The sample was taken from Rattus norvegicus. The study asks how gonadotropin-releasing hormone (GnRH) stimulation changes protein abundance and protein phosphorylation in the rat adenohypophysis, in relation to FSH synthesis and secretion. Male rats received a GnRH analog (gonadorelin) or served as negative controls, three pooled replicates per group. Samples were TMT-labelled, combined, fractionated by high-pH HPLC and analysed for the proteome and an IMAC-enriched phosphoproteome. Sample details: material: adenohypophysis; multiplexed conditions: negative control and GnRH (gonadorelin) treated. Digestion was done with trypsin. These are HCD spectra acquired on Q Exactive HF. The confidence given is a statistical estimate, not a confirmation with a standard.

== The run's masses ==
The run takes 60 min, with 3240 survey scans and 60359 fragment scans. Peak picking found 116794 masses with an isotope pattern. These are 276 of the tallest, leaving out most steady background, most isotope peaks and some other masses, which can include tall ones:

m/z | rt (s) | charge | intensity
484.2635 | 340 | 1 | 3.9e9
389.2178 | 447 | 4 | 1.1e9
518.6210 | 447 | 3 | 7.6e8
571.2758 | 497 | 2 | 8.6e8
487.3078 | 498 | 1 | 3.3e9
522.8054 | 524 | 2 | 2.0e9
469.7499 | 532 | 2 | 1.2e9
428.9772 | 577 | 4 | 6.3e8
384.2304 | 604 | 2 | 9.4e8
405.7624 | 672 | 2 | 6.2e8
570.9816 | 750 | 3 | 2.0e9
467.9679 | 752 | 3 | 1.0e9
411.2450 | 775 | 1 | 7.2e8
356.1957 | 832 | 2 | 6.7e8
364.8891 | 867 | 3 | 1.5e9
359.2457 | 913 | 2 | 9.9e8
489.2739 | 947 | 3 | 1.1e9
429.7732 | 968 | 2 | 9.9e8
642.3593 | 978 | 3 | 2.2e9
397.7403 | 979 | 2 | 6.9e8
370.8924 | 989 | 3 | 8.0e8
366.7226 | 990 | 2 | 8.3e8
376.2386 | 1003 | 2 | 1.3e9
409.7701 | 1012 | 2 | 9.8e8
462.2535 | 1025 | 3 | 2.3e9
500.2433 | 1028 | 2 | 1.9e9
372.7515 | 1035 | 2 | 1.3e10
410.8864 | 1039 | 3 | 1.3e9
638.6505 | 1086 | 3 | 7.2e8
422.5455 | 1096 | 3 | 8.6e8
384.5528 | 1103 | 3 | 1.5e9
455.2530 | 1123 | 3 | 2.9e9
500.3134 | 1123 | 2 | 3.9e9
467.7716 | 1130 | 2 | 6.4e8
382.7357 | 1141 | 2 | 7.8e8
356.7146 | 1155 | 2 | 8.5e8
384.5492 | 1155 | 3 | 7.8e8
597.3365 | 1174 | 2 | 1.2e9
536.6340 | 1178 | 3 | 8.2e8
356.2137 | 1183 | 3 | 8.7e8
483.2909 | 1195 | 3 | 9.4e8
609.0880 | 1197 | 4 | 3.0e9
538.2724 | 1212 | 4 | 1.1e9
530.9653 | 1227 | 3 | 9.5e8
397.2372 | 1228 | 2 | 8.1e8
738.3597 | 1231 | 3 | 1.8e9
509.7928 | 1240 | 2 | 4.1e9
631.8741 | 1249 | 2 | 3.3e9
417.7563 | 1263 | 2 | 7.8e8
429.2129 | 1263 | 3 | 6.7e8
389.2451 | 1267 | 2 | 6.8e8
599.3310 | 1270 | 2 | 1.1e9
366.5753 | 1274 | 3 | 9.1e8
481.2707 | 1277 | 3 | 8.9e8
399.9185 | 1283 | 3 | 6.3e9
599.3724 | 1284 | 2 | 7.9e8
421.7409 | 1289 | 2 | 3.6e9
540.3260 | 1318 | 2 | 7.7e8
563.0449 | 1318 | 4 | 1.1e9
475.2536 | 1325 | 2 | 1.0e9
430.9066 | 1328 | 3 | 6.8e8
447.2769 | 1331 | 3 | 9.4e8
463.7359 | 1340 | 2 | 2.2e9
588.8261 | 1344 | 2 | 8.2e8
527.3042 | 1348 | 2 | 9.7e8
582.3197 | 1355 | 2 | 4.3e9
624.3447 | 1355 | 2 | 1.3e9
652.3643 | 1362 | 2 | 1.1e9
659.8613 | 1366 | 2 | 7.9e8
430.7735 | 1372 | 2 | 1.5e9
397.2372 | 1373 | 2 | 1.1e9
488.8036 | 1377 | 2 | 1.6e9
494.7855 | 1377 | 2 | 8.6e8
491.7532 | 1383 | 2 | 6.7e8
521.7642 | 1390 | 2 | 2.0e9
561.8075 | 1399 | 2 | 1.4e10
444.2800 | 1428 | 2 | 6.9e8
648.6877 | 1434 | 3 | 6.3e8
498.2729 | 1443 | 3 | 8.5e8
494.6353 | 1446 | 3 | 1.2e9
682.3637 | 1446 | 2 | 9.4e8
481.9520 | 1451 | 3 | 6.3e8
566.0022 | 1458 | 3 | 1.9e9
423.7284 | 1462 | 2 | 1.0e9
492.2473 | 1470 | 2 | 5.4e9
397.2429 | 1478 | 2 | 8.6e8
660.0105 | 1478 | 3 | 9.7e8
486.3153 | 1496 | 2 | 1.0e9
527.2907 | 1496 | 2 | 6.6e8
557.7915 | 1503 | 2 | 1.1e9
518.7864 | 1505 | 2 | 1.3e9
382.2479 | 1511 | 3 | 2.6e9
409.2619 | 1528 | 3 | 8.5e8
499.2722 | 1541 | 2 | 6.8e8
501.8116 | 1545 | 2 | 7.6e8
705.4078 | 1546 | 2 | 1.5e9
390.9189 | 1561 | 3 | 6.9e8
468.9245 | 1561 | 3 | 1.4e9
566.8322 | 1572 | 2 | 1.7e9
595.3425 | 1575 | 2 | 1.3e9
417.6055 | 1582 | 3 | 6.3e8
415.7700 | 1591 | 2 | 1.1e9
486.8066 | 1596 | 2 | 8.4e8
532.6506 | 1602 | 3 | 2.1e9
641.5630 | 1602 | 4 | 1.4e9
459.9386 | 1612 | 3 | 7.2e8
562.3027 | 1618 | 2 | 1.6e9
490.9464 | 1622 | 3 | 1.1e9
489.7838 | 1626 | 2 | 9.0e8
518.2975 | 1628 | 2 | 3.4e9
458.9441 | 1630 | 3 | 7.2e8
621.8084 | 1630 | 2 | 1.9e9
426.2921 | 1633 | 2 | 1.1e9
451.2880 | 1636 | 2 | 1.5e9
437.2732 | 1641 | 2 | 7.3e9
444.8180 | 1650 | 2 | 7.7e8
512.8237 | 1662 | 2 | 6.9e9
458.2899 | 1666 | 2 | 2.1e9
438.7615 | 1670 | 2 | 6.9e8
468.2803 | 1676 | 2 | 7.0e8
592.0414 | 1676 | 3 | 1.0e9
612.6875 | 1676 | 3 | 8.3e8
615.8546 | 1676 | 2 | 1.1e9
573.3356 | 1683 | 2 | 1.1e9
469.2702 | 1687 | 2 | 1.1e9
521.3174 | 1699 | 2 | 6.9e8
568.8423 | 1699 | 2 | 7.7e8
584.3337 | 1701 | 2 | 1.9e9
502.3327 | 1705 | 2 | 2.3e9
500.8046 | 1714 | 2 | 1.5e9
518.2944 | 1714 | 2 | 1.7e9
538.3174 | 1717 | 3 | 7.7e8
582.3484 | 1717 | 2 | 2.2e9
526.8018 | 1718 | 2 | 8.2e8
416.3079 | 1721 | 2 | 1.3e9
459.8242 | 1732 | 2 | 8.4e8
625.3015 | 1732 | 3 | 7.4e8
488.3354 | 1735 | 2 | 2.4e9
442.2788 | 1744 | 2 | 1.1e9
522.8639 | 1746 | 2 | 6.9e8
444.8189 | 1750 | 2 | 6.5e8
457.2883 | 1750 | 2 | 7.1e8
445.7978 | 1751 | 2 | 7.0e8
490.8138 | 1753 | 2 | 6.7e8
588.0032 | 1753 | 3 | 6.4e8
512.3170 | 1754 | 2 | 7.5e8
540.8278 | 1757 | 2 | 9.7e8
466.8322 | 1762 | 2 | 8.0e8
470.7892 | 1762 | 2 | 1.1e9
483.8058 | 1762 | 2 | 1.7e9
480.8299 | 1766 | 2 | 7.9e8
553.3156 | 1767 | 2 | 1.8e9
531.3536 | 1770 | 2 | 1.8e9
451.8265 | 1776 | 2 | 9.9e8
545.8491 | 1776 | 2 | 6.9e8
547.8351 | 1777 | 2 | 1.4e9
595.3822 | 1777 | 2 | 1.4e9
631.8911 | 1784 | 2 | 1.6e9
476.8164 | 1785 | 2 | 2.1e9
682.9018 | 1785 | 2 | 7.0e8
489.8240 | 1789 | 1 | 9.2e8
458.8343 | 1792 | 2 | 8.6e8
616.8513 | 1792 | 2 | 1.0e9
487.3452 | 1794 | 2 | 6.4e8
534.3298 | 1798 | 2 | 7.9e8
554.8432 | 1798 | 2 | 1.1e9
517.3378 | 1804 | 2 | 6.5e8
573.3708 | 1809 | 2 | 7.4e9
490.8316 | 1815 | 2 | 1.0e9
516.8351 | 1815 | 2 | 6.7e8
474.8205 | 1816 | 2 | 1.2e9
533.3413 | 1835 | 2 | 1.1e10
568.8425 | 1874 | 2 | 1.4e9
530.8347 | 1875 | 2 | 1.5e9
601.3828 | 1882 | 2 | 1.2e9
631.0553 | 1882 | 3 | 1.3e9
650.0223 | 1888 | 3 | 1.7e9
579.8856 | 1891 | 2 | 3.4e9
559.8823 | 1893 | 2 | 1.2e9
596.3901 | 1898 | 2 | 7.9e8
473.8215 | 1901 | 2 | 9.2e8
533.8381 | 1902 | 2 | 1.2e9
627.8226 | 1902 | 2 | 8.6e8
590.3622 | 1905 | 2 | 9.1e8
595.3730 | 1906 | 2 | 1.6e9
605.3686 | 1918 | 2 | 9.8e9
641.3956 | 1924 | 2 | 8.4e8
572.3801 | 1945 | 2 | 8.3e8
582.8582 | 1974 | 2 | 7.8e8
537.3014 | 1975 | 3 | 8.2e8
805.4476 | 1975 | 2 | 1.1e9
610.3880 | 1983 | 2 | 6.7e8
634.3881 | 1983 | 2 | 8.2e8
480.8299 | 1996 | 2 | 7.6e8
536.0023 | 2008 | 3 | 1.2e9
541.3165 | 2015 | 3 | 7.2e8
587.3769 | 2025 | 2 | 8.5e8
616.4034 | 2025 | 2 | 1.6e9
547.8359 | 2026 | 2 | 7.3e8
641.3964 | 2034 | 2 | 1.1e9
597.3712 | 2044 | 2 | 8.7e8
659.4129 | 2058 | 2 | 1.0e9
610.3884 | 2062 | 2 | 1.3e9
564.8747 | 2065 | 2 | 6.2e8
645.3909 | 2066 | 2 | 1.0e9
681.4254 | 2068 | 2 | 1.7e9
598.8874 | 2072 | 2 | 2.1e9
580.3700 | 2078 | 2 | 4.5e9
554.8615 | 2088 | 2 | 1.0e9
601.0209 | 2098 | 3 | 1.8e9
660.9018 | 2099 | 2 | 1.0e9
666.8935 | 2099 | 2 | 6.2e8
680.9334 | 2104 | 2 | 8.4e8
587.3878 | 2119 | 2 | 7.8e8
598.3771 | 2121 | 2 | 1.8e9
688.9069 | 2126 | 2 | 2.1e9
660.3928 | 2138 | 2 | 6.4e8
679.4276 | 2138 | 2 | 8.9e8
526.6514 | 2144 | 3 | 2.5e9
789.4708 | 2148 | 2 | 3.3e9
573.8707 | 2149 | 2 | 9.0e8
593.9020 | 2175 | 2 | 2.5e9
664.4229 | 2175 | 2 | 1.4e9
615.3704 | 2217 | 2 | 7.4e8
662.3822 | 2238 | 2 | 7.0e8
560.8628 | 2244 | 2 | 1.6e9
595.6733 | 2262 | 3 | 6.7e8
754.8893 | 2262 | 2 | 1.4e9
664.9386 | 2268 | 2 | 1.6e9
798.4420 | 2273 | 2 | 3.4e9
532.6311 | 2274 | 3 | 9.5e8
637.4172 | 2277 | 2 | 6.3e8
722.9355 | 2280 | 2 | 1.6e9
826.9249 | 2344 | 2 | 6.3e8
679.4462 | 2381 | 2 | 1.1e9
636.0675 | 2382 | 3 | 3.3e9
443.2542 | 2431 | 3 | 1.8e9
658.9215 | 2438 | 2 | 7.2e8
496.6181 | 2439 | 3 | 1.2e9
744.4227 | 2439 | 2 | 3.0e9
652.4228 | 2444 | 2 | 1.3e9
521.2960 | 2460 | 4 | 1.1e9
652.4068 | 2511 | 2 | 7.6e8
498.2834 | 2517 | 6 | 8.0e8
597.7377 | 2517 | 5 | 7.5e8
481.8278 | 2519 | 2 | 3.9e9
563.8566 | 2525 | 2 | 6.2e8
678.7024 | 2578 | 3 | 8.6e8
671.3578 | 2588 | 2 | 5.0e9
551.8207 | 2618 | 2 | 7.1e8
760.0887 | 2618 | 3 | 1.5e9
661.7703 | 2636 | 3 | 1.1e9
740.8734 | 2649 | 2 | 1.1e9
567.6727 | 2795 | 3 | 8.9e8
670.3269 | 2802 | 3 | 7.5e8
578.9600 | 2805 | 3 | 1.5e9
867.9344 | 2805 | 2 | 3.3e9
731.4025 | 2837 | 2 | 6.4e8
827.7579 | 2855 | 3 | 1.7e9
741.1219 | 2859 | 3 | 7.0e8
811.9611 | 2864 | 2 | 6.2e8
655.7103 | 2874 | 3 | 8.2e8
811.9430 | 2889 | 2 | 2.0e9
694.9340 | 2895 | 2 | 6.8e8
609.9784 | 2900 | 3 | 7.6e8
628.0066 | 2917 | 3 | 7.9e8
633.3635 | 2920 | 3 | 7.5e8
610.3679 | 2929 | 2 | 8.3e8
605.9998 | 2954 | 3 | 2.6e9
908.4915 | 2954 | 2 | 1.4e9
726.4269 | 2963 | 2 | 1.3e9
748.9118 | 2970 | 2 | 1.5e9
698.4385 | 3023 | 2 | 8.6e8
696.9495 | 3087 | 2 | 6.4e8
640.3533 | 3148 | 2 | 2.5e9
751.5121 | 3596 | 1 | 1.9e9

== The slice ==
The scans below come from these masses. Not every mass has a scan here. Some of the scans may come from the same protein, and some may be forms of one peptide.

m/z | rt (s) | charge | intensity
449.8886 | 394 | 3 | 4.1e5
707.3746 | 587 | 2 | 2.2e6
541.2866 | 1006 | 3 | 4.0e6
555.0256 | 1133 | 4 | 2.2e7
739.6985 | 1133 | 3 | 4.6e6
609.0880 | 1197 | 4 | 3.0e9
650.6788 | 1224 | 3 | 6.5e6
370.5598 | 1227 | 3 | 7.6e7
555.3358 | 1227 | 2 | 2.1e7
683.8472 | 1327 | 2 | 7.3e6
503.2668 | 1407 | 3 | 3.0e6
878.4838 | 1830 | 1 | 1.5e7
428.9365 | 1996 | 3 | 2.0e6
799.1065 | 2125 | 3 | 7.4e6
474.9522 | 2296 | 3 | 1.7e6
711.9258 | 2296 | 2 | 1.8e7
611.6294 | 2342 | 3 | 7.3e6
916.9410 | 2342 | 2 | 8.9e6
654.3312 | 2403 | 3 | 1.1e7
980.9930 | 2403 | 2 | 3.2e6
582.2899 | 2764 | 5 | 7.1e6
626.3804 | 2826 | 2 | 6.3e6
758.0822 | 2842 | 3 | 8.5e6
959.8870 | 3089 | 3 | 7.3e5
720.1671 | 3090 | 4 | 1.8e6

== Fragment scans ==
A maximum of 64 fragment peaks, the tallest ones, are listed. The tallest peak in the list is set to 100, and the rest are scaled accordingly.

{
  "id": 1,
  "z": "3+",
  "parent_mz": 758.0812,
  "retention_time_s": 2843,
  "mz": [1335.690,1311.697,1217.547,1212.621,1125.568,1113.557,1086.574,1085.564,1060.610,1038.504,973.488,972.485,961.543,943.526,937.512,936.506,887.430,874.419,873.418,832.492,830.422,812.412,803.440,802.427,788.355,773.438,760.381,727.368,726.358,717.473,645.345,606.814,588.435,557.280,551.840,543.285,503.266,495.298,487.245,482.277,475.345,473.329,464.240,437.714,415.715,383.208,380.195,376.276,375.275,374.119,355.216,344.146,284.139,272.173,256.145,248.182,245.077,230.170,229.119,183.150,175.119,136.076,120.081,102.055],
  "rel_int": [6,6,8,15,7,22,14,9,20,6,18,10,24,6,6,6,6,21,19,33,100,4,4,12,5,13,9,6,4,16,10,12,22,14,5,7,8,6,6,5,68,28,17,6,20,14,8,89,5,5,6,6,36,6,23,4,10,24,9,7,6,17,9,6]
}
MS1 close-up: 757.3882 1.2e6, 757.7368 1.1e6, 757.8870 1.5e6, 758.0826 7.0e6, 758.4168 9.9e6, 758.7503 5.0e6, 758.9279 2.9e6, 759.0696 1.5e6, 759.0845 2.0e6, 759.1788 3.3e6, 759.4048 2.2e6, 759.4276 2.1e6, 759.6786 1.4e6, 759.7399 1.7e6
Explained peaks: 376.28 [y1]; 475.35 [y2]; 588.44 [y3]; 717.47 [y4]; 832.49 [y5]; 961.54 [y6]; 1060.61 [y7]; 645.35 [b5]; 830.42 [b7]; 1113.56 [b9]; 1212.62 [b10]; 1311.70 [b11]; 943.53 [y6-H2O]; 812.41 [b7-H2O]; 802.43 [a7]; 1085.56 [a9]; 229.12 [internal-VE]; 245.08 [internal-ED]; 256.15 [internal-PW-CO]; 284.14 [internal-PW]; 344.15 [internal-VED]; 374.12 [internal-EDE]; 383.21 [internal-PWV]; 482.28 [internal-PWVV]; 102.06 [immonium E]; 230.17 [cleaved tag]
Call: (tmt)-AGTGENAPWVVEDELVK(tmt) (confidence 0.99)
Protein: Tyrosine-protein kinase BAZ1B (Baz1b, A6J0E2)

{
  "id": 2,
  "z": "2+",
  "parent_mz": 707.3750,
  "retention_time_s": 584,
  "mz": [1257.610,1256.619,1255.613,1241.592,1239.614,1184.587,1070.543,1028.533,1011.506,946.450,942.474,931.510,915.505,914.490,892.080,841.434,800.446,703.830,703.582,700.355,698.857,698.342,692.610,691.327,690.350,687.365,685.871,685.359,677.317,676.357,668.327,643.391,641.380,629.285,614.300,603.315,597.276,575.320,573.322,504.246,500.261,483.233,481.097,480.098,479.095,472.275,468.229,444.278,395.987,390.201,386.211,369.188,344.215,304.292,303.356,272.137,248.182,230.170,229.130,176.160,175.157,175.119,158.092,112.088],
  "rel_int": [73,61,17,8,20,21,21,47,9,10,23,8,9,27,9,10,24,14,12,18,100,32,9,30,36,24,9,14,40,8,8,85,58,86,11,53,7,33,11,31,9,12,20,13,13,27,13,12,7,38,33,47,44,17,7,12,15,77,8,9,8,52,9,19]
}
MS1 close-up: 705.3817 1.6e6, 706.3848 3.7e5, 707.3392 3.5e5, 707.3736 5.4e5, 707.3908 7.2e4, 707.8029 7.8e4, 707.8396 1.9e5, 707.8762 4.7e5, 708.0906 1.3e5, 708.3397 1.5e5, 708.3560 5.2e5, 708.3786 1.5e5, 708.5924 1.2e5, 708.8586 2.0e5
Explained peaks: 175.12 [y1]; 386.21 [y3]; 500.26 [y4]; 614.30 [y5]; 841.43 [y7]; 942.47 [y8]; 1070.54 [y9]; 344.22 [b1]; 472.28 [b2]; 573.32 [b3]; 687.37 [b4]; 800.45 [b5]; 914.49 [b6]; 1028.53 [b7]; 1239.61 [b9]; 158.09 [y1-NH3]; 272.14 [y2-NH3]; 369.19 [y3-NH3]; 483.23 [y4-NH3]; 597.28 [y5-NH3]; 1011.51 [b7-NH3]; 444.28 [a2]; 698.86 [parent-NH3^2]; 112.09 [immonium R-NH3]; 230.17 [cleaved tag]
Call: (tmt)-NQTNINNPNR (confidence 0.99)
Protein: RCG38975, isoform CRA_a (Vcf2, A6KL67)

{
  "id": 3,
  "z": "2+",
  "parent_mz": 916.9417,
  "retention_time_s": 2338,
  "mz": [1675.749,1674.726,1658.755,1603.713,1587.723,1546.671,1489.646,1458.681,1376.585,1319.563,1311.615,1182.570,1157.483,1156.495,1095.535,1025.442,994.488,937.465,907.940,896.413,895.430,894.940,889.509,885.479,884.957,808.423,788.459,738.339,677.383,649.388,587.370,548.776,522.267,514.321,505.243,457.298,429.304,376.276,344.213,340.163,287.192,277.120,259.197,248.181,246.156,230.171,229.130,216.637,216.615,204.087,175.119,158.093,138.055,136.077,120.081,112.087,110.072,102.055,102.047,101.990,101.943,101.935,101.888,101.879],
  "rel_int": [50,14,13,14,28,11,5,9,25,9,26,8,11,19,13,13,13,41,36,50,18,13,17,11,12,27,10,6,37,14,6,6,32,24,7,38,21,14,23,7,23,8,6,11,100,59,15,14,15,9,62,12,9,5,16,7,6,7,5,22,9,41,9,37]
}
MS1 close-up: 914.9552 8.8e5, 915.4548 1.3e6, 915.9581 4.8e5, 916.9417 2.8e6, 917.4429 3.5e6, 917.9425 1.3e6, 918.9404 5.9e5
Explained peaks: 175.12 [y1]; 246.16 [y2]; 522.27 [y4]; 738.34 [y6]; 896.41 [y8]; 1156.50 [y10]; 1319.56 [y11]; 1376.59 [y12]; 1546.67 [y14]; 287.19 [b1]; 344.21 [b2]; 457.30 [b3]; 514.32 [b4]; 677.38 [b5]; 808.42 [b6]; 937.47 [b7]; 994.49 [b8]; 1095.54 [b9]; 1182.57 [b10]; 1311.62 [b11]; 1458.68 [b12]; 1587.72 [b13]; 1658.76 [b14]; 158.09 [y1-NH3]; 229.13 [y2-NH3]; 505.24 [y4-NH3]; 259.20 [a1]; 429.30 [a3]; 649.39 [a5]; 907.94 [parent-H2O^2]; 277.12 [internal-EF]; 102.06 [immonium E]; 112.09 [immonium R-NH3]; 120.08 [immonium F]; 136.08 [immonium Y]; 230.17 [cleaved tag]
Call: (tmt)-GGLGYMEGTSEFEAR (confidence 0.99)
Protein: Tyrosine-protein kinase BAZ1B (Baz1b, A6J0E2)

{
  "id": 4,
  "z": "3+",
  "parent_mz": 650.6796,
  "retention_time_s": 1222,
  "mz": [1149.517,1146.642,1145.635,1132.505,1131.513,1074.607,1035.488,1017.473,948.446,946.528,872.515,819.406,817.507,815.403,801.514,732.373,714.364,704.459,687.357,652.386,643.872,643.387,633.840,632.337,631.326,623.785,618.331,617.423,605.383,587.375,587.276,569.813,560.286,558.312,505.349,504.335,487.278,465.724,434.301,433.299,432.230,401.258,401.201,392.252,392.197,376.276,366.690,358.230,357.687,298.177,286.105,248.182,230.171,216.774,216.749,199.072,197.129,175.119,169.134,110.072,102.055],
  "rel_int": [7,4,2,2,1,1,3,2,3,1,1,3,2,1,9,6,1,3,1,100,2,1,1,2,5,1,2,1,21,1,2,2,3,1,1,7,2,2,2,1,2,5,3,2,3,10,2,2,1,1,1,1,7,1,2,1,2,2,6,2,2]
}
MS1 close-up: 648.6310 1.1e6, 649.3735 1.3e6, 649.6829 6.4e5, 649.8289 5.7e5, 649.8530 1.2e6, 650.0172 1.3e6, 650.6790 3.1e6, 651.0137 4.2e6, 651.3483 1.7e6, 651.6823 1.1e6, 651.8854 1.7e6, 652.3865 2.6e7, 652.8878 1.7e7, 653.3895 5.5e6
Explained peaks: 376.28 [y1]; 504.34 [y2]; 605.38 [y3]; 704.46 [y4]; 801.51 [y5]; 401.26 [y5^2]; 432.23 [b2]; 560.29 [b3]; 631.33 [b4]; 732.37 [b5]; 819.41 [b6]; 948.45 [b7]; 1035.49 [b8]; 1149.52 [b9]; 587.38 [y3-H2O]; 392.25 [y5-H2O^2]; 687.36 [y11-NH3^2]; 714.36 [b5-H2O]; 1017.47 [b8-H2O]; 1131.51 [b9-H2O]; 1132.51 [b9-NH3]; 298.18 [internal-PVT]; 102.06 [immonium E]; 230.17 [cleaved tag]
Call: (tmt)-SDQATSESNPVTQK(tmt) (confidence 0.99)
Protein: Zinc finger ZZ-type and EF-hand domain containing 1 (Zzef1, D3ZG78)

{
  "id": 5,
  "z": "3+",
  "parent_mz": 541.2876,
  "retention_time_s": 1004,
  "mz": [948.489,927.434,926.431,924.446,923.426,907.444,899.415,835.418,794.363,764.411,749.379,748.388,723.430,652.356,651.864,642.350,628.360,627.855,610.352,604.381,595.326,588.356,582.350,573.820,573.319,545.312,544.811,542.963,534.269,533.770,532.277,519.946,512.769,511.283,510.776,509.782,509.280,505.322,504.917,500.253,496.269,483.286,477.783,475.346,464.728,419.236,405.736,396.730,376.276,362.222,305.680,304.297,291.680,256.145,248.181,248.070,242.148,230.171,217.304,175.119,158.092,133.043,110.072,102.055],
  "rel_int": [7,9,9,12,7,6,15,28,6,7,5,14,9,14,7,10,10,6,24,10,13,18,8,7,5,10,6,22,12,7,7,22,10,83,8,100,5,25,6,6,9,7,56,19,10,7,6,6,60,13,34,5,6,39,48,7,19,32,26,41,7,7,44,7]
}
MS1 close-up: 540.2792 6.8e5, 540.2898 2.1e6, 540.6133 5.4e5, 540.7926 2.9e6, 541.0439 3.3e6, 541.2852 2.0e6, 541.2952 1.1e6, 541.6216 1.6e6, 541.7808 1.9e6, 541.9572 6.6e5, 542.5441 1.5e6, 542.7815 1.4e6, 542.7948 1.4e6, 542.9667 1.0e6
Explained peaks: 376.28 [y1]; 505.32 [y2]; 652.36 [y3]; 899.42 [y5]; 511.28 [b3]; 256.15 [b3^2]; 610.35 [b4]; 305.68 [b4^2]; 723.43 [b5]; 362.22 [b5^2]; 405.74 [b6^2]; 588.36 [y3-CH4SO]; 748.39 [y4-CH4SO]; 835.42 [y5-CH4SO]; 396.73 [b6-H2O^2]; 483.29 [a3]; 102.06 [immonium E]; 110.07 [immonium H]; 133.04 [immonium C(cam)]; 230.17 [cleaved tag]
Call: (tmt)-GSHVLSC(cam)M(ox)EK(tmt) (confidence 0.99)
Protein: Tyrosine-protein kinase BAZ1B (Baz1b, A6J0E2)

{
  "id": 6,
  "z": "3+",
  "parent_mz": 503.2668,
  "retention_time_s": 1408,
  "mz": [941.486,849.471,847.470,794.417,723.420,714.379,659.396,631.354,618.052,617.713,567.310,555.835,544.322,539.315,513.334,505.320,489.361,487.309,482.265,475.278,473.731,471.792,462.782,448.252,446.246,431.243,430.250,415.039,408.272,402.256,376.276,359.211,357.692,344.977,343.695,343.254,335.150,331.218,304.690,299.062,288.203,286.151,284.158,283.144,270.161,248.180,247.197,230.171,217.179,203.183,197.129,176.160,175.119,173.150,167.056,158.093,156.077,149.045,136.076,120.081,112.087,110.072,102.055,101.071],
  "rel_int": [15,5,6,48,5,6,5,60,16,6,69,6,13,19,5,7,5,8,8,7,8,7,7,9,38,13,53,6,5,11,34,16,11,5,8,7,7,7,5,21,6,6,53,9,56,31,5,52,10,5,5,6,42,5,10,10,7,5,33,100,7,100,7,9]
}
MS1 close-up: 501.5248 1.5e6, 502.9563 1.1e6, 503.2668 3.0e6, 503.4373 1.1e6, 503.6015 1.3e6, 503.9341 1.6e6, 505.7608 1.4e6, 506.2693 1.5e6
Explained peaks: 175.12 [y1]; 544.32 [y4]; 631.35 [y5]; 794.42 [y6]; 941.49 [y7]; 359.21 [b1]; 430.25 [b2]; 567.31 [b3]; 284.16 [b3^2]; 714.38 [b4]; 357.69 [b4^2]; 158.09 [y1-NH3]; 286.15 [y2-NH3]; 473.73 [b6-H2O^2]; 331.22 [a1]; 402.26 [a2]; 539.32 [a3]; 101.07 [immonium Q]; 102.06 [immonium E]; 110.07 [immonium H]; 112.09 [immonium R-NH3]; 120.08 [immonium F]; 136.08 [immonium Y]; 230.17 [cleaved tag]
Call: (tmt)-EAHFYSLQQR (confidence 0.99)
Protein: RCG38975, isoform CRA_a (Vcf2, A6KL67)

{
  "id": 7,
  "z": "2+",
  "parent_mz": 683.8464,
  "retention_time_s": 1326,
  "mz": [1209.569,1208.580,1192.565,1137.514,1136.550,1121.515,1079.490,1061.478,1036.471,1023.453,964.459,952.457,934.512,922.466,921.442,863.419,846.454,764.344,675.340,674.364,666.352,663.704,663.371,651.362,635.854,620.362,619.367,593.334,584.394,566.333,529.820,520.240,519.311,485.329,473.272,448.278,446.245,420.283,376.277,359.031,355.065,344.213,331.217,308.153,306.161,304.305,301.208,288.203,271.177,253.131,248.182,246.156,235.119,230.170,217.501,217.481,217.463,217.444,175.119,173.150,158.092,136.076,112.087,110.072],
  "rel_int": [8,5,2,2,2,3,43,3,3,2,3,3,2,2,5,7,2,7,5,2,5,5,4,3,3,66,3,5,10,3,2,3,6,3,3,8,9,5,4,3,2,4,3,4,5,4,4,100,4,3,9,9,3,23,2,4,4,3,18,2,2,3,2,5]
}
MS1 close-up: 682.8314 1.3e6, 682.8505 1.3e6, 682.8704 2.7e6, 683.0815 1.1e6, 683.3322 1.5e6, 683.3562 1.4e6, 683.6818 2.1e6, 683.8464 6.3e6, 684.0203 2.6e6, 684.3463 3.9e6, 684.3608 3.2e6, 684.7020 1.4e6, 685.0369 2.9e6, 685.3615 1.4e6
Explained peaks: 175.12 [y1]; 288.20 [y2]; 921.44 [y8]; 1036.47 [y9]; 331.22 [b1]; 446.25 [b2]; 764.34 [b5]; 863.42 [b6]; 964.46 [b7]; 1079.49 [b8]; 1192.57 [b9]; 158.09 [y1-NH3]; 271.18 [y2-NH3]; 1061.48 [b8-H2O]; 675.34 [parent-NH3^2]; 112.09 [immonium R-NH3]; 230.17 [cleaved tag]
Call: (tmt)-TDC(cam)SAVTDIR (confidence 0.99)
Protein: protein-tyrosine-phosphatase (Ptprj, A0A0G2JXZ9)

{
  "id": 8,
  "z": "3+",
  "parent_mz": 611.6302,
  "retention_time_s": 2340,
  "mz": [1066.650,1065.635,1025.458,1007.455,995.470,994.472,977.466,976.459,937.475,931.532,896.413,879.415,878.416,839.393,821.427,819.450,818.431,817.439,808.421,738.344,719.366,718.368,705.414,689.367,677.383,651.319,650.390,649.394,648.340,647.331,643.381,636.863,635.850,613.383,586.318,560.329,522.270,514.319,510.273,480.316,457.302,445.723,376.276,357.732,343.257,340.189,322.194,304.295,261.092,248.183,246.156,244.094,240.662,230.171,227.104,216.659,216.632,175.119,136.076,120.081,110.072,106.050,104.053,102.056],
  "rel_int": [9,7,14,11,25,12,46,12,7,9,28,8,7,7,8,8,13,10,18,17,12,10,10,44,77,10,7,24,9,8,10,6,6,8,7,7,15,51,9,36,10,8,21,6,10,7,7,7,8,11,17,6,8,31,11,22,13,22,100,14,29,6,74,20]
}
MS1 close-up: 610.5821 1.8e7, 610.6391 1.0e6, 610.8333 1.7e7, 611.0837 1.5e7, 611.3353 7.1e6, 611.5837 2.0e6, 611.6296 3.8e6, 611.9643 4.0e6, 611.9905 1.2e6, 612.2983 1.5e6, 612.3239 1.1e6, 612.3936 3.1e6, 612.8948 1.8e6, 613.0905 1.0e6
Same neutral mass as scan 3, in a different charge state and at about the same time. Shared peaks include that scan's b5, b6, b7, y1, y2, y4, y6 and y8.
Explained peaks: 175.12 [y1]; 246.16 [y2]; 522.27 [y4]; 651.32 [y5]; 738.34 [y6]; 839.39 [y7]; 896.41 [y8]; 1025.46 [y9]; 457.30 [b3]; 514.32 [b4]; 677.38 [b5]; 808.42 [b6]; 937.48 [b7]; 1007.46 [y9-H2O]; 261.09 [internal-ME]; 102.06 [immonium E]; 104.05 [immonium M]; 120.08 [immonium F]; 136.08 [immonium Y]; 230.17 [cleaved tag]
Call: (tmt)-GGLGYMEGTSEFEAR (confidence 0.99)
Protein: Tyrosine-protein kinase BAZ1B (Baz1b, A6J0E2)

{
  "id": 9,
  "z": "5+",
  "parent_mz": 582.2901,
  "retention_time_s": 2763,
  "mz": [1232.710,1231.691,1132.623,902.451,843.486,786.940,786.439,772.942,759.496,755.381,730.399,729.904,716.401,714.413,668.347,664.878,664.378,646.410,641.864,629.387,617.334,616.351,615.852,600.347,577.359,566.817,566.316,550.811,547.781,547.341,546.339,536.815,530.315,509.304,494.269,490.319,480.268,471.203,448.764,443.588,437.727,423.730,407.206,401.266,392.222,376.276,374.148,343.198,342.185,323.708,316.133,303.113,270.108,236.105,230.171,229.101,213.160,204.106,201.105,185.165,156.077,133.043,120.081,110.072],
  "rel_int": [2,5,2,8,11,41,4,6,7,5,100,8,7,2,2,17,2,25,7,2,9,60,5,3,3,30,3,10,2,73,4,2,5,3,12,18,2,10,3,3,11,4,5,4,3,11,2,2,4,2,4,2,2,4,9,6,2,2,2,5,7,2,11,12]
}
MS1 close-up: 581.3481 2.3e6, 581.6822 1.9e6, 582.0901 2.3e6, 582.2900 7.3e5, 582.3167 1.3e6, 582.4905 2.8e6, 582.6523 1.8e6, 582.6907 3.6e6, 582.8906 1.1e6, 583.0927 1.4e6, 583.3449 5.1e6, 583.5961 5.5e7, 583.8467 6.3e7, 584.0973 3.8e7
Explained peaks: no assignments
Call: no peptide assigned

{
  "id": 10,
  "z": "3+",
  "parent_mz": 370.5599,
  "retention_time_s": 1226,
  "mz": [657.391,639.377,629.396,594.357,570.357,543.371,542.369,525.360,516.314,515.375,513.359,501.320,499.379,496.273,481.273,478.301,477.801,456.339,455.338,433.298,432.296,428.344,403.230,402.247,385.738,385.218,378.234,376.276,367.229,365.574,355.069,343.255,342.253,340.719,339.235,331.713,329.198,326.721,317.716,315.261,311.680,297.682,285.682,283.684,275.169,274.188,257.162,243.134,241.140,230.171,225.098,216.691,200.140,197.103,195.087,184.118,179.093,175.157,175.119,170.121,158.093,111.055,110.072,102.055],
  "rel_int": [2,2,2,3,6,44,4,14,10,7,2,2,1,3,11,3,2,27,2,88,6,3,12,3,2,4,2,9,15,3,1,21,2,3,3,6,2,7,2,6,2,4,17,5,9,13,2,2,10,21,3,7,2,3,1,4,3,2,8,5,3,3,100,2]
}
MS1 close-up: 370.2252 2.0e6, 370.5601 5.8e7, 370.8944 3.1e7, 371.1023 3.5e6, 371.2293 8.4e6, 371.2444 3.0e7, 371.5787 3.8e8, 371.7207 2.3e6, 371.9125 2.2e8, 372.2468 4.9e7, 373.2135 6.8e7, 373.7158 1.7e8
Explained peaks: 175.12 [y1]; 274.19 [y2]; 403.23 [y3]; 516.31 [y4]; 629.40 [y5]; 367.23 [b1]; 184.12 [b1^2]; 481.27 [b2]; 241.14 [b2^2]; 594.36 [b3]; 297.68 [b3^2]; 158.09 [y1-NH3]; 257.16 [y2-NH3]; 385.22 [y3-H2O]; 339.24 [a1]; 102.06 [immonium E]; 110.07 [immonium H]; 230.17 [cleaved tag]
Call: (tmt)-HNLIEVR (confidence 0.99)
Protein: Sulfide:quinone oxidoreductase, mitochondrial (Sqor, A0A9K3Y7D1)

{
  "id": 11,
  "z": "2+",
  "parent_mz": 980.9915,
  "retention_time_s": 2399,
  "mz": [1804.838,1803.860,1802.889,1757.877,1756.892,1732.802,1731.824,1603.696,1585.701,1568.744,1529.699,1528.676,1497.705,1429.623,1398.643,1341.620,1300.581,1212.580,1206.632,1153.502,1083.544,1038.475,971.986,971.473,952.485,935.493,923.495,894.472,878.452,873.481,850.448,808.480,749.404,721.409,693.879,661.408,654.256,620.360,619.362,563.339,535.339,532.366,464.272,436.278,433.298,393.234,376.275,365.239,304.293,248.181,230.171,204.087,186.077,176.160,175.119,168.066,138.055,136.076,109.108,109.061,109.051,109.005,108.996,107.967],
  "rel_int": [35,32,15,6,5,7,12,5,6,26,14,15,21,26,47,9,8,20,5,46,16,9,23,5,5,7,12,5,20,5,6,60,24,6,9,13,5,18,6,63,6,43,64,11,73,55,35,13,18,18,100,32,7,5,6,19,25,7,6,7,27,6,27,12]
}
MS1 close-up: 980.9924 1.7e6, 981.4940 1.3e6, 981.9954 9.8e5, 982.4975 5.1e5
Explained peaks: 376.28 [y1]; 433.30 [y2]; 532.37 [y3]; 661.41 [y4]; 808.48 [y5]; 923.50 [y6]; 1083.54 [y7]; 1212.58 [y8]; 1341.62 [y9]; 1398.64 [y10]; 1497.71 [y11]; 1568.74 [y12]; 393.23 [b1]; 464.27 [b2]; 563.34 [b3]; 620.36 [b4]; 749.40 [b5]; 878.45 [b6]; 1038.48 [b7]; 1153.50 [b8]; 1300.58 [b9]; 1429.62 [b10]; 1528.68 [b11]; 1585.70 [b12]; 365.24 [a1]; 436.28 [a2]; 535.34 [a3]; 721.41 [a5]; 850.45 [a6]; 971.99 [parent-H2O^2]; 136.08 [immonium Y]; 230.17 [cleaved tag]
Call: (tmt)-YAVGEEC(cam)DFEVGK(tmt) (confidence 0.99)
Protein: Tyrosine-protein kinase BAZ1B (Baz1b, A6J0E2)

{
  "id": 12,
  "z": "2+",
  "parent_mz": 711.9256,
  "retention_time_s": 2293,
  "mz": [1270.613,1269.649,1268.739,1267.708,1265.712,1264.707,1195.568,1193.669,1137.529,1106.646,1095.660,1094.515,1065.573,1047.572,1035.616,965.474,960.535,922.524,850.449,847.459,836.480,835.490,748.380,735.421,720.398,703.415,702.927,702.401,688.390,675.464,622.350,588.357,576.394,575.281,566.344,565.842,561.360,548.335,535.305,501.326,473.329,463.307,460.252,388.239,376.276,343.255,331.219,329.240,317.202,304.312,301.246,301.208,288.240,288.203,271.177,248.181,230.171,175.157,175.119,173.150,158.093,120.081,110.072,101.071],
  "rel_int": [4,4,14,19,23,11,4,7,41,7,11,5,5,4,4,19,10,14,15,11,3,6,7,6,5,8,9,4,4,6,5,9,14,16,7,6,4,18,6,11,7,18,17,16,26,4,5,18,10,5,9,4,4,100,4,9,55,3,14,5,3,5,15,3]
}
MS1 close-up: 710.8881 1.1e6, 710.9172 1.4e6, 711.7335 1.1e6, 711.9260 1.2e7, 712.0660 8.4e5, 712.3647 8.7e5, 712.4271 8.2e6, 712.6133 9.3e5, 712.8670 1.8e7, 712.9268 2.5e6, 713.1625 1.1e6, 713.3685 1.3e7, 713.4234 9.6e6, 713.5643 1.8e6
Explained peaks: 376.28 [y1]; 463.31 [y2]; 576.39 [y3]; 675.46 [y4]; 835.49 [y5]; 922.52 [y6]; 1035.62 [y7]; 1106.65 [y8]; 317.20 [b1]; 388.24 [b2]; 501.33 [b3]; 588.36 [b4]; 748.38 [b5]; 847.46 [b6]; 960.54 [b7]; 1047.57 [b8]; 473.33 [a3]; 702.93 [parent-H2O^2]; 703.42 [parent-NH3^2]; 230.17 [cleaved tag]
Call: (tmt)-SALSC(cam)VISK(tmt) (confidence 0.99)
Protein: Tyrosine-protein kinase BAZ1B (Baz1b, A6J0E2)

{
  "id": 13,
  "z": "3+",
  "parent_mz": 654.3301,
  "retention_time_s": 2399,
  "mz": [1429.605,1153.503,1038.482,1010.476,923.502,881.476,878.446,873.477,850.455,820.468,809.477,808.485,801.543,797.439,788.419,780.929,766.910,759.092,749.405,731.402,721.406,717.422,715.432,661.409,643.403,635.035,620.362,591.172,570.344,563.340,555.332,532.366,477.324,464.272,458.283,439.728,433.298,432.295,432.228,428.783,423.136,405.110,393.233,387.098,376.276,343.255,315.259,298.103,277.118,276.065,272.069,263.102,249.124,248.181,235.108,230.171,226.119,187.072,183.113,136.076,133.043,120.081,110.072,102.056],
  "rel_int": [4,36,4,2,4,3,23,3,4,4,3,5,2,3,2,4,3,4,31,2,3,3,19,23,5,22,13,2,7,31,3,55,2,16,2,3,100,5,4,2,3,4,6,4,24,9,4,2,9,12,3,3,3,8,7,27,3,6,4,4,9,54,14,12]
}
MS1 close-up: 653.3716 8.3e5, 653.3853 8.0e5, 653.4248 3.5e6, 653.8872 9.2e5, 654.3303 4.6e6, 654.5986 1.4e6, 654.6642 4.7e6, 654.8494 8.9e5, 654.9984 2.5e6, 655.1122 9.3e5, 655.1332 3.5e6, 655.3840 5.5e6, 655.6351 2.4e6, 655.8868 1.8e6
Same neutral mass as scan 11, at another charge and at about the same time. The peaks in common include scan 11's b8, b10, y1, y2, y3, y4, y5 and y6.
Explained peaks: 376.28 [y1]; 433.30 [y2]; 532.37 [y3]; 661.41 [y4]; 808.49 [y5]; 923.50 [y6]; 393.23 [b1]; 464.27 [b2]; 563.34 [b3]; 620.36 [b4]; 749.41 [b5]; 878.45 [b6]; 1038.48 [b7]; 1153.50 [b8]; 1429.61 [b10]; 643.40 [y4-H2O]; 721.41 [a5]; 850.46 [a6]; 1010.48 [a7]; 187.07 [internal-GE]; 235.11 [internal-DF-CO]; 249.12 [internal-FE-CO]; 263.10 [internal-DF]; 276.07 [internal-C(cam)D]; 277.12 [internal-FE]; 387.10 [internal-EC(cam)D-H2O]; 405.11 [internal-EC(cam)D]; 423.14 [internal-C(cam)DF]; 102.06 [immonium E]; 120.08 [immonium F]; 133.04 [immonium C(cam)]; 136.08 [immonium Y]; 230.17 [cleaved tag]
Call: (tmt)-YAVGEEC(cam)DFEVGK(tmt) (confidence 0.99)
Protein: Tyrosine-protein kinase BAZ1B (Baz1b, A6J0E2)

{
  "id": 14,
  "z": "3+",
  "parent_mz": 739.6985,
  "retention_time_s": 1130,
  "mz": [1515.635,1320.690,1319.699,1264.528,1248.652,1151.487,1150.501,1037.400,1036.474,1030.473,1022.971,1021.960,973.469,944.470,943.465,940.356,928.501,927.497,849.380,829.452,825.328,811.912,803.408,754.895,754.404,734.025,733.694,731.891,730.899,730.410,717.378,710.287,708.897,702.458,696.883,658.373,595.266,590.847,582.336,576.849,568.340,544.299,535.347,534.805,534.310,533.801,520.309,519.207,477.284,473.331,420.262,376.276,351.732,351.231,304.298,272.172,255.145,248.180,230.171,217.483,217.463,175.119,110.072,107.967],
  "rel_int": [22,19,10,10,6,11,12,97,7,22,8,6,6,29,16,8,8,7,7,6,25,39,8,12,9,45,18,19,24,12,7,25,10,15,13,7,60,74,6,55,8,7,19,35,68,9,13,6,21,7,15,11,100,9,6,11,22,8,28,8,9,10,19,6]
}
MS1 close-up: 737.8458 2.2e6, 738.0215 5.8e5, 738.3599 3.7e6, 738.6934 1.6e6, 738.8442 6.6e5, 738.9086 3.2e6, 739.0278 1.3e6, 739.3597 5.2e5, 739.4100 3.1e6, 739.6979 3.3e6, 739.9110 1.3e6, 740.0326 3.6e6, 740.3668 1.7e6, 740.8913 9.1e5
Explained peaks: 175.12 [y1]; 272.17 [y2]; 595.27 [y4]; 710.29 [y5]; 825.33 [y6]; 940.36 [y7]; 1037.40 [y8]; 519.21 [y8^2]; 1150.50 [y9]; 1264.53 [y10]; 1515.64 [y12]; 702.46 [b2]; 351.73 [b2^2]; 420.26 [b3^2]; 477.28 [b4^2]; 534.31 [b5^2]; 590.85 [b6^2]; 696.88 [b8^2]; 754.40 [b9^2]; 811.91 [b10^2]; 973.47 [b12^2]; 255.15 [y2-NH3]; 582.34 [b6-NH3^2]; 803.41 [b10-NH3^2]; 733.69 [parent-H2O^3]; 734.03 [parent-NH3^3]; 110.07 [immonium H]; 230.17 [cleaved tag]
Call: (tmt)-K(tmt)DHNNLPDDDYC(cam)PR (confidence 0.99)
Protein: Tyrosine-protein kinase BAZ1B (Baz1b, A6J0E2)

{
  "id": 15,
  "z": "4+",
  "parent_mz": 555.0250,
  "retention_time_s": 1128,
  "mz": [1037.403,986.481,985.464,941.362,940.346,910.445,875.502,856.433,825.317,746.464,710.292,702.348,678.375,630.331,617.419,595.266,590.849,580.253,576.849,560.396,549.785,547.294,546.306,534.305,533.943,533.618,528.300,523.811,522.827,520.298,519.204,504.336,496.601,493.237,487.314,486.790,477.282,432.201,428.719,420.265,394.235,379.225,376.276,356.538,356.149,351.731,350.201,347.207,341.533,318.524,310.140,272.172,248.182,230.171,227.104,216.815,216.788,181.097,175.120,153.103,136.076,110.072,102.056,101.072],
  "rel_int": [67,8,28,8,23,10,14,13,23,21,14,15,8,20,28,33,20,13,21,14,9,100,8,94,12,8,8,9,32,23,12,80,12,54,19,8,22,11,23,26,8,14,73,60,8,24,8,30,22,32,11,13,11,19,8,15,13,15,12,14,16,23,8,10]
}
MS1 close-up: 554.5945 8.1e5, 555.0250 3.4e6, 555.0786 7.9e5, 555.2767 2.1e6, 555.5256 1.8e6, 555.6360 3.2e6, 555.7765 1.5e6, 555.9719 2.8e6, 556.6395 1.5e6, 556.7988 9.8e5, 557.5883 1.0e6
Same neutral mass as scan 14, at another charge and at about the same time. The peaks in common include scan 14's y1, y2, y4, y5, y6, y7, y8 and y8^2.
Explained peaks: 175.12 [y1]; 272.17 [y2]; 432.20 [y3]; 595.27 [y4]; 710.29 [y5]; 825.32 [y6]; 940.35 [y7]; 1037.40 [y8]; 519.20 [y8^2]; 351.73 [b2^2]; 420.27 [b3^2]; 477.28 [b4^2]; 318.52 [b4^3]; 534.31 [b5^2]; 356.54 [b5^3]; 590.85 [b6^2]; 394.24 [b6^3]; 110.07 [immonium H]; 136.08 [immonium Y]; 230.17 [cleaved tag]
Call: (tmt)-K(tmt)DHNNLPDDDYC(cam)PR (confidence 0.99)
Protein: Tyrosine-protein kinase BAZ1B (Baz1b, A6J0E2)

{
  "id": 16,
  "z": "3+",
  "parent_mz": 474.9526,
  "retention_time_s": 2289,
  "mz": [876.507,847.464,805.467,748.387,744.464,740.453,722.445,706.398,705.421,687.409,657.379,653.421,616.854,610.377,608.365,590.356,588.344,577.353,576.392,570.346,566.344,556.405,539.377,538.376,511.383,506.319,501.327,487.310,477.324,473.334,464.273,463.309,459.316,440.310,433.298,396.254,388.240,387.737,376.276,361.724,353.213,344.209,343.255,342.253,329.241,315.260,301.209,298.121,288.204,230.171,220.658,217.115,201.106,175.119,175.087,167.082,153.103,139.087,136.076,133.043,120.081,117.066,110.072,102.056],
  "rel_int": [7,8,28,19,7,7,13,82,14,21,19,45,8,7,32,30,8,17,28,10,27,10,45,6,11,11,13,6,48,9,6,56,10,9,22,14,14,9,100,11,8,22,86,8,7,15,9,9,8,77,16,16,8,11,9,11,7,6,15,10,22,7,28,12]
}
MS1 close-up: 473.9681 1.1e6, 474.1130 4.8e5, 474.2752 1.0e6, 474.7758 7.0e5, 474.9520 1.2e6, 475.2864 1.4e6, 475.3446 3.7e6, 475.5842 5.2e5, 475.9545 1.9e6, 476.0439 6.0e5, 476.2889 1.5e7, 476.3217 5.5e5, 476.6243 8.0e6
Same neutral mass as scan 12, at another charge and at about the same time. Recurring here: that scan's b2, b3, b5, y1, y2 and y3.
Explained peaks: 376.28 [y1]; 463.31 [y2]; 576.39 [y3]; 388.24 [b2]; 501.33 [b3]; 748.39 [b5]; 570.35 [b4-H2O]; 473.33 [a3]; 133.04 [immonium C(cam)]; 230.17 [cleaved tag]
Call: (tmt)-SALSC(cam)VISK(tmt) (confidence 0.99)
Protein: Tyrosine-protein kinase BAZ1B (Baz1b, A6J0E2)

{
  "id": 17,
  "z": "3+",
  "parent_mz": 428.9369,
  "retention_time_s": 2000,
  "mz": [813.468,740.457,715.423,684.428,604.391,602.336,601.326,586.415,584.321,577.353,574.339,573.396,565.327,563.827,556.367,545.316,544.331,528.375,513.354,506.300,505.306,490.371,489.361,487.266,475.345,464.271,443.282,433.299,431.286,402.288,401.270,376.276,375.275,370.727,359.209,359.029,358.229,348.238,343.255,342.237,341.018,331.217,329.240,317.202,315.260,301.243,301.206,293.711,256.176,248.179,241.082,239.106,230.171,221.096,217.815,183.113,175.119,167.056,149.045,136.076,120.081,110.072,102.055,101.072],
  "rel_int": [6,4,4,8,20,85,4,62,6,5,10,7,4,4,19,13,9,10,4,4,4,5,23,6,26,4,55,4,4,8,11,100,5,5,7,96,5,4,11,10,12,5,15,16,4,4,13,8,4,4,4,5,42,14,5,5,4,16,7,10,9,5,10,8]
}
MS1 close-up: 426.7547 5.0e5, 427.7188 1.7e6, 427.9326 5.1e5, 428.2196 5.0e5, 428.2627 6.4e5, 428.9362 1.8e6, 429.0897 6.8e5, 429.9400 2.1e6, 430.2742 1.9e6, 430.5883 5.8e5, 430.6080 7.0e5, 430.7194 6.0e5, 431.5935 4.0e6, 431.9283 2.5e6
Explained peaks: 376.28 [y1]; 489.36 [y2]; 586.42 [y3]; 293.71 [y3^2]; 342.24 [y4^2]; 317.20 [b1]; 545.32 [b3]; 602.34 [b4]; 584.32 [b4-H2O]; 402.29 [a2]; 574.34 [a4]; 230.17 [cleaved tag]
Call: (tmt)-SLN(deam)GPPLK(tmt) (confidence 0.98)
Protein: Tyrosine-protein kinase BAZ1B (Baz1b, A6J0E2)

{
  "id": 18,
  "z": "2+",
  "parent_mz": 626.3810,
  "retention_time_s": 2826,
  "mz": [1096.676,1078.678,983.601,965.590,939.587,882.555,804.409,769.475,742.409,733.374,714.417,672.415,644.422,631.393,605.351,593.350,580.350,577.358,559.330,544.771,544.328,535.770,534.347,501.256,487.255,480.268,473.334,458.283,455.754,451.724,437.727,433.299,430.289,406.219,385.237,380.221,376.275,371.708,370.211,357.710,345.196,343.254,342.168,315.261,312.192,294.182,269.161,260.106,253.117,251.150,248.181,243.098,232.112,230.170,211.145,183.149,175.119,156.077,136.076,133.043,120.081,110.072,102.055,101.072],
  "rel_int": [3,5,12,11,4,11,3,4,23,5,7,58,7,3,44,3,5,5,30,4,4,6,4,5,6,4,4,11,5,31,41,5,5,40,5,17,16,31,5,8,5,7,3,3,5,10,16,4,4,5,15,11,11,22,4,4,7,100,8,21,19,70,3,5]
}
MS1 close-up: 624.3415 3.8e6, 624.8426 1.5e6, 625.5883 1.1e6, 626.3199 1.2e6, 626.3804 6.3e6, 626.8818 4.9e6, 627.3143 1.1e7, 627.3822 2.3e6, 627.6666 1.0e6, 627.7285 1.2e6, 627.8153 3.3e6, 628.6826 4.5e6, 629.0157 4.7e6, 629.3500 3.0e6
Explained peaks: 156.08 [y1]; 269.16 [y2]; 370.21 [y3]; 580.35 [y5]; 343.25 [b1]; 430.29 [b2]; 559.33 [b3]; 672.42 [b4]; 769.48 [b5]; 882.56 [b6]; 983.60 [b7]; 1096.68 [b8]; 251.15 [y2-H2O]; 965.59 [b7-H2O]; 1078.68 [b8-H2O]; 315.26 [a1]; 644.42 [a4]; 183.15 [internal-IP-CO]; 211.15 [internal-IP]; 294.18 [internal-PLT-H2O]; 312.19 [internal-PLT]; 102.06 [immonium E]; 110.07 [immonium H]; 230.17 [cleaved tag]
Call: (tmt)-LSEIPLTLH (confidence 0.99)
Protein: Tyrosine-protein kinase BAZ1B (Baz1b, A6J0E2)

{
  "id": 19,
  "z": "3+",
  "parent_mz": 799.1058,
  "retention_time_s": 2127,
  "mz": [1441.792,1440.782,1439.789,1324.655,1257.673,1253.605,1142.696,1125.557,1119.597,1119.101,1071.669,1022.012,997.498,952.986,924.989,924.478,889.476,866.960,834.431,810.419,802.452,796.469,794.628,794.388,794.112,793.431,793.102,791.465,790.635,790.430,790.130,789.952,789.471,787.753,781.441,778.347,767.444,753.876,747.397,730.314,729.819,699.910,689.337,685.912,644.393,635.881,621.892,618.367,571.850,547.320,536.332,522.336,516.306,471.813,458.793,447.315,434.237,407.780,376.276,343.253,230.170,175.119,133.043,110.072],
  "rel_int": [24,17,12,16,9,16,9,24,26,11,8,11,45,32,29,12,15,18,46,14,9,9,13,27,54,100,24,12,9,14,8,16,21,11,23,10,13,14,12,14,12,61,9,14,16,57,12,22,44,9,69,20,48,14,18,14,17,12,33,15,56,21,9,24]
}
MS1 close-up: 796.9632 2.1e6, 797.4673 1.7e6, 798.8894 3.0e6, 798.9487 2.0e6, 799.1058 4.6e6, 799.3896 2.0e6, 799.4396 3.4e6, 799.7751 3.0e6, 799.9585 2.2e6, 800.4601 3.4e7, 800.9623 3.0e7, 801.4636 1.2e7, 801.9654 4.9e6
Explained peaks: 175.12 [y1]; 434.24 [y4]; 547.32 [y5]; 747.40 [y7]; 834.43 [y8]; 997.50 [y9]; 1125.56 [y10]; 1253.61 [y11]; 1324.66 [y12]; 407.78 [b3^2]; 471.81 [b4^2]; 1071.67 [b5]; 536.33 [b5^2]; 1142.70 [b6]; 571.85 [b6^2]; 635.88 [b7^2]; 699.91 [b8^2]; 781.44 [b9^2]; 889.48 [b11^2]; 924.99 [b12^2]; 793.10 [parent-H2O^3]; 793.43 [parent-NH3^3]; 230.17 [cleaved tag]
Call: (tmt)-K(tmt)LNQEAQQYSEALASTR (confidence 0.99)
Protein: Golgi-associated plant pathogenesis-related protein 1 (Glipr2, A0A8I5ZKH6)

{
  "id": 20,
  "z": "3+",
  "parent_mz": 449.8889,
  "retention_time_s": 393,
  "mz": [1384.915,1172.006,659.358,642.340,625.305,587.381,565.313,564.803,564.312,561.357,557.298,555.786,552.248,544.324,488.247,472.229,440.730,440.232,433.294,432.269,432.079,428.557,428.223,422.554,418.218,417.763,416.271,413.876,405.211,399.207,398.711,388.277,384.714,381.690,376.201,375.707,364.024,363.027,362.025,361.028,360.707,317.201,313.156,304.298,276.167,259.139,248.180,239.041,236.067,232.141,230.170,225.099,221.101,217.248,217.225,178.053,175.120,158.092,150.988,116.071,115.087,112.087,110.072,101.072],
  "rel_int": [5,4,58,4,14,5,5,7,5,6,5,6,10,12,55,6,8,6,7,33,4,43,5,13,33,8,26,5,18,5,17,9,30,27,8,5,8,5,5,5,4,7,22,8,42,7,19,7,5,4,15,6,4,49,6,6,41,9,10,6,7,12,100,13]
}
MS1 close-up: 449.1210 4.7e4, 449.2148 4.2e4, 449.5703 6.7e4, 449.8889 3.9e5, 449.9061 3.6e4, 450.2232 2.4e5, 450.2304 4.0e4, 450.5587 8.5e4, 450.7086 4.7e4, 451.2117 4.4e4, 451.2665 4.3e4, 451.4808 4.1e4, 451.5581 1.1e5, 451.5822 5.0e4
Explained peaks: 175.12 [y1]; 276.17 [y2]; 405.21 [y3]; 552.25 [y4]; 317.20 [b1]; 416.27 [b2]; 544.32 [b3]; 659.36 [b4]; 398.71 [b5^2]; 472.23 [b6^2]; 158.09 [y1-NH3]; 259.14 [y2-NH3]; 488.25 [y4-CH4SO]; 625.31 [y5-CH4SO]; 388.28 [a2]; 428.56 [parent-CH4SO^3]; 101.07 [immonium Q]; 110.07 [immonium H]; 112.09 [immonium R-NH3]; 230.17 [cleaved tag]
Call: (tmt)-SVQDHM(ox)ETR (confidence 0.99)
Protein: Tyrosine-protein kinase BAZ1B (Baz1b, A6J0E2)

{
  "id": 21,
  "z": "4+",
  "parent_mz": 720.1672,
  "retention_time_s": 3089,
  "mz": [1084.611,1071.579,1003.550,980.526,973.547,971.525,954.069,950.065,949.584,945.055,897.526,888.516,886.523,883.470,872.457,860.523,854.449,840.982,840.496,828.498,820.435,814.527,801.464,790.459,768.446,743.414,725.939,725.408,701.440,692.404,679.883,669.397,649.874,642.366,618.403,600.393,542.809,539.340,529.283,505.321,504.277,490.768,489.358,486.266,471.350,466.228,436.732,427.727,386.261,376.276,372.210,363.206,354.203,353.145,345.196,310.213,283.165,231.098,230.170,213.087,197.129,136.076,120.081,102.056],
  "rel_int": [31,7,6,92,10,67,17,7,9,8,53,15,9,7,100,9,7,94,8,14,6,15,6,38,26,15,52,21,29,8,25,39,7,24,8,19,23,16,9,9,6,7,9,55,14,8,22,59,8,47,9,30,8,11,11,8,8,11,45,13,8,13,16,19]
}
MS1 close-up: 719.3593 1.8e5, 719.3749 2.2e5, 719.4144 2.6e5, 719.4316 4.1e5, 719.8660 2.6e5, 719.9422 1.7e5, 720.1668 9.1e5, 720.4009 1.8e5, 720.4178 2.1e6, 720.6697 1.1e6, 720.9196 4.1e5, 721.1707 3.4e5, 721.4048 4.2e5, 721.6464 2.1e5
Explained peaks: 376.28 [y1]; 539.34 [y2]; 768.45 [y4]; 883.47 [y5]; 980.53 [y6]; 490.77 [y6^2]; 669.40 [y7^2]; 725.94 [y8^2]; 790.46 [y9^2]; 840.98 [y10^2]; 897.53 [y11^2]; 954.07 [y12^2]; 345.20 [b1]; 529.28 [b3]; 642.37 [b4]; 743.41 [b5]; 872.46 [b6]; 971.53 [b7]; 1084.61 [b8]; 888.52 [y11-H2O^2]; 945.06 [y12-H2O^2]; 725.41 [b5-H2O]; 854.45 [b6-H2O]; 213.09 [internal-PD]; 231.10 [internal-TE]; 471.35 [internal-LK(tmt)]; 600.39 [internal-ELK(tmt)]; 701.44 [internal-TELK(tmt)]; 102.06 [immonium E]; 136.08 [immonium Y]; 230.17 [cleaved tag]
Call: (tmt)-DPSLTEVLLTELK(tmt)PDTQYK(tmt) (confidence 0.99)
Protein: protein-tyrosine-phosphatase (Ptprj, A0A0G2JXZ9)

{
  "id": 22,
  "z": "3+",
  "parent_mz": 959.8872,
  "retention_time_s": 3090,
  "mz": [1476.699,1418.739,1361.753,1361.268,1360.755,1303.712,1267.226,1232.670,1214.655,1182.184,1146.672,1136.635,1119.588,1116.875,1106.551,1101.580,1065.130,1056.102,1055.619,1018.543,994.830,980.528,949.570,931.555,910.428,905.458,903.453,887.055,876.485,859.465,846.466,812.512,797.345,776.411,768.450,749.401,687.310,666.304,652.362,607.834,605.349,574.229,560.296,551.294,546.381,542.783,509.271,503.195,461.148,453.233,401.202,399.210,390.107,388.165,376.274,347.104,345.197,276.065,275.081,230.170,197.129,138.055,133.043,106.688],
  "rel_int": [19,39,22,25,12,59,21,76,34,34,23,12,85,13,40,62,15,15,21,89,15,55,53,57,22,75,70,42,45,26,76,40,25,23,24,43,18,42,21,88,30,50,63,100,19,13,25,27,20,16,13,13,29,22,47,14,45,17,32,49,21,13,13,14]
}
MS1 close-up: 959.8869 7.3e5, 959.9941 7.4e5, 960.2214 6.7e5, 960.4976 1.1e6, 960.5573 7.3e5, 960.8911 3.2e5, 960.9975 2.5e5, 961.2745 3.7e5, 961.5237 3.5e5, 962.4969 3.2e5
Same neutral mass as scan 21, in a different charge state and at about the same time. Recurring here: scan 21's b1, y1, y4 and y6.
Explained peaks: 376.27 [y1]; 768.45 [y4]; 980.53 [y6]; 1267.23 [y18^2]; 345.20 [b1]; 949.57 [b13^2]; 1055.62 [b15^2]; 230.17 [cleaved tag]
Call: (tmt)-DPSLTEVLLTELK(tmt)PDTQYK(tmt) (confidence 0.60); or something else (confidence 0.40)
Protein: protein-tyrosine-phosphatase (Ptprj, A0A0G2JXZ9), if the peptide is right

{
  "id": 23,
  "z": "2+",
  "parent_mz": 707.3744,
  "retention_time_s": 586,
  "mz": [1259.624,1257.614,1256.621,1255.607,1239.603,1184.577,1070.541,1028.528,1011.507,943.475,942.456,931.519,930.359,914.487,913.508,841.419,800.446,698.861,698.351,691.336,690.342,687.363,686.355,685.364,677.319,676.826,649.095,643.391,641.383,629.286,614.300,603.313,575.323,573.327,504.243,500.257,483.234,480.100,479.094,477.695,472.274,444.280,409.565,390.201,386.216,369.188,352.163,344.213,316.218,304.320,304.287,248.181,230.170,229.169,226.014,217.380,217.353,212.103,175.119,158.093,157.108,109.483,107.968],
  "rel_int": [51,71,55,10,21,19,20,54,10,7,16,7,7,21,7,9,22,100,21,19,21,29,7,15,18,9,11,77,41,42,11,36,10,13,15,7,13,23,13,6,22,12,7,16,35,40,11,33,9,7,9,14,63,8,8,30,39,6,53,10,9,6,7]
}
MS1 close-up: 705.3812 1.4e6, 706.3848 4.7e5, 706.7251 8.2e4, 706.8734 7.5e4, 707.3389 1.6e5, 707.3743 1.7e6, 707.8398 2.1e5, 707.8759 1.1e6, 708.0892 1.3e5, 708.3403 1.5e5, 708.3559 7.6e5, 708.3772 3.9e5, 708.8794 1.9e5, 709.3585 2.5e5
The same precursor as scan 2 and at about the same time. The peaks in common include that scan's b6, b7, y1, y3, y4, y5, y7 and y9.
Explained peaks: 175.12 [y1]; 386.22 [y3]; 500.26 [y4]; 614.30 [y5]; 841.42 [y7]; 1070.54 [y9]; 344.21 [b1]; 472.27 [b2]; 573.33 [b3]; 687.36 [b4]; 800.45 [b5]; 914.49 [b6]; 1028.53 [b7]; 157.11 [y1-H2O]; 158.09 [y1-NH3]; 369.19 [y3-NH3]; 483.23 [y4-NH3]; 1011.51 [b7-NH3]; 316.22 [a1]; 444.28 [a2]; 698.86 [parent-NH3^2]; 230.17 [cleaved tag]
Call: (tmt)-NQTNINNPNR (confidence 0.99)
Protein: RCG38975, isoform CRA_a (Vcf2, A6KL67)

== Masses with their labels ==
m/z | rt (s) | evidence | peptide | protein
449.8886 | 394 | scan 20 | (tmt)-SVQDHM(ox)ETR | Baz1b
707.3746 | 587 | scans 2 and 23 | (tmt)-NQTNINNPNR | Vcf2
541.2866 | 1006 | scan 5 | (tmt)-GSHVLSC(cam)M(ox)EK(tmt) | Baz1b
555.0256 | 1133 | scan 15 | (tmt)-K(tmt)DHNNLPDDDYC(cam)PR | Baz1b
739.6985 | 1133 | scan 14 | (tmt)-K(tmt)DHNNLPDDDYC(cam)PR | Baz1b
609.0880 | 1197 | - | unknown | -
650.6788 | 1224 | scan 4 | (tmt)-SDQATSESNPVTQK(tmt) | Zzef1
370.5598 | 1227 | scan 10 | (tmt)-HNLIEVR | Sqor
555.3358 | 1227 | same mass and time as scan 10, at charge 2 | (tmt)-HNLIEVR | Sqor
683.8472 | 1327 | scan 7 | (tmt)-TDC(cam)SAVTDIR | Ptprj
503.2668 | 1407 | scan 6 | (tmt)-EAHFYSLQQR | Vcf2
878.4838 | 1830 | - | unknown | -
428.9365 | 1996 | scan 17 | (tmt)-SLN(deam)GPPLK(tmt) | Baz1b
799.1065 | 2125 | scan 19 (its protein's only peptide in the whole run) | (tmt)-K(tmt)LNQEAQQYSEALASTR | Glipr2 (rests on one peptide)
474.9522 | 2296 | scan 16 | (tmt)-SALSC(cam)VISK(tmt) | Baz1b
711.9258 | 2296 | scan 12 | (tmt)-SALSC(cam)VISK(tmt) | Baz1b
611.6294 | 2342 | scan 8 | (tmt)-GGLGYMEGTSEFEAR | Baz1b
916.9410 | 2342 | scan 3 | (tmt)-GGLGYMEGTSEFEAR | Baz1b
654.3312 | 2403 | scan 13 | (tmt)-YAVGEEC(cam)DFEVGK(tmt) | Baz1b
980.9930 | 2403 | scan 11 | (tmt)-YAVGEEC(cam)DFEVGK(tmt) | Baz1b
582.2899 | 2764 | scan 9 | unknown | -
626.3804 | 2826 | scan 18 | (tmt)-LSEIPLTLH | Baz1b
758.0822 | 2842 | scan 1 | (tmt)-AGTGENAPWVVEDELVK(tmt) | Baz1b
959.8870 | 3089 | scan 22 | (tmt)-DPSLTEVLLTELK(tmt)PDTQYK(tmt) (uncertain) | Ptprj, if the peptide is right
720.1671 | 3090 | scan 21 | (tmt)-DPSLTEVLLTELK(tmt)PDTQYK(tmt) | Ptprj

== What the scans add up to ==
- Scans 1, 3, 5, 8, 11, 12, 13, 14, 15, 16, 17, 18 and 20: 9 peptides of Tyrosine-protein kinase BAZ1B (Baz1b, A6J0E2). These scans cover residues 114-126, 263-279, 344-351, 491-499, 676-684, 759-767, 940-953, 1066-1080 and 1415-1424 of its 1476 residues.
- Scans 2, 6 and 23: 2 peptides of RCG38975, isoform CRA_a (Vcf2, A6KL67). These scans cover residues 60-69 and 115-124 of its 129 residues.
- Scans 7 and 21: 2 peptides of protein-tyrosine-phosphatase (Ptprj, A0A0G2JXZ9). These scans cover residues 341-359 and 555-564 of its 1353 residues. Scan 22 may belong here too.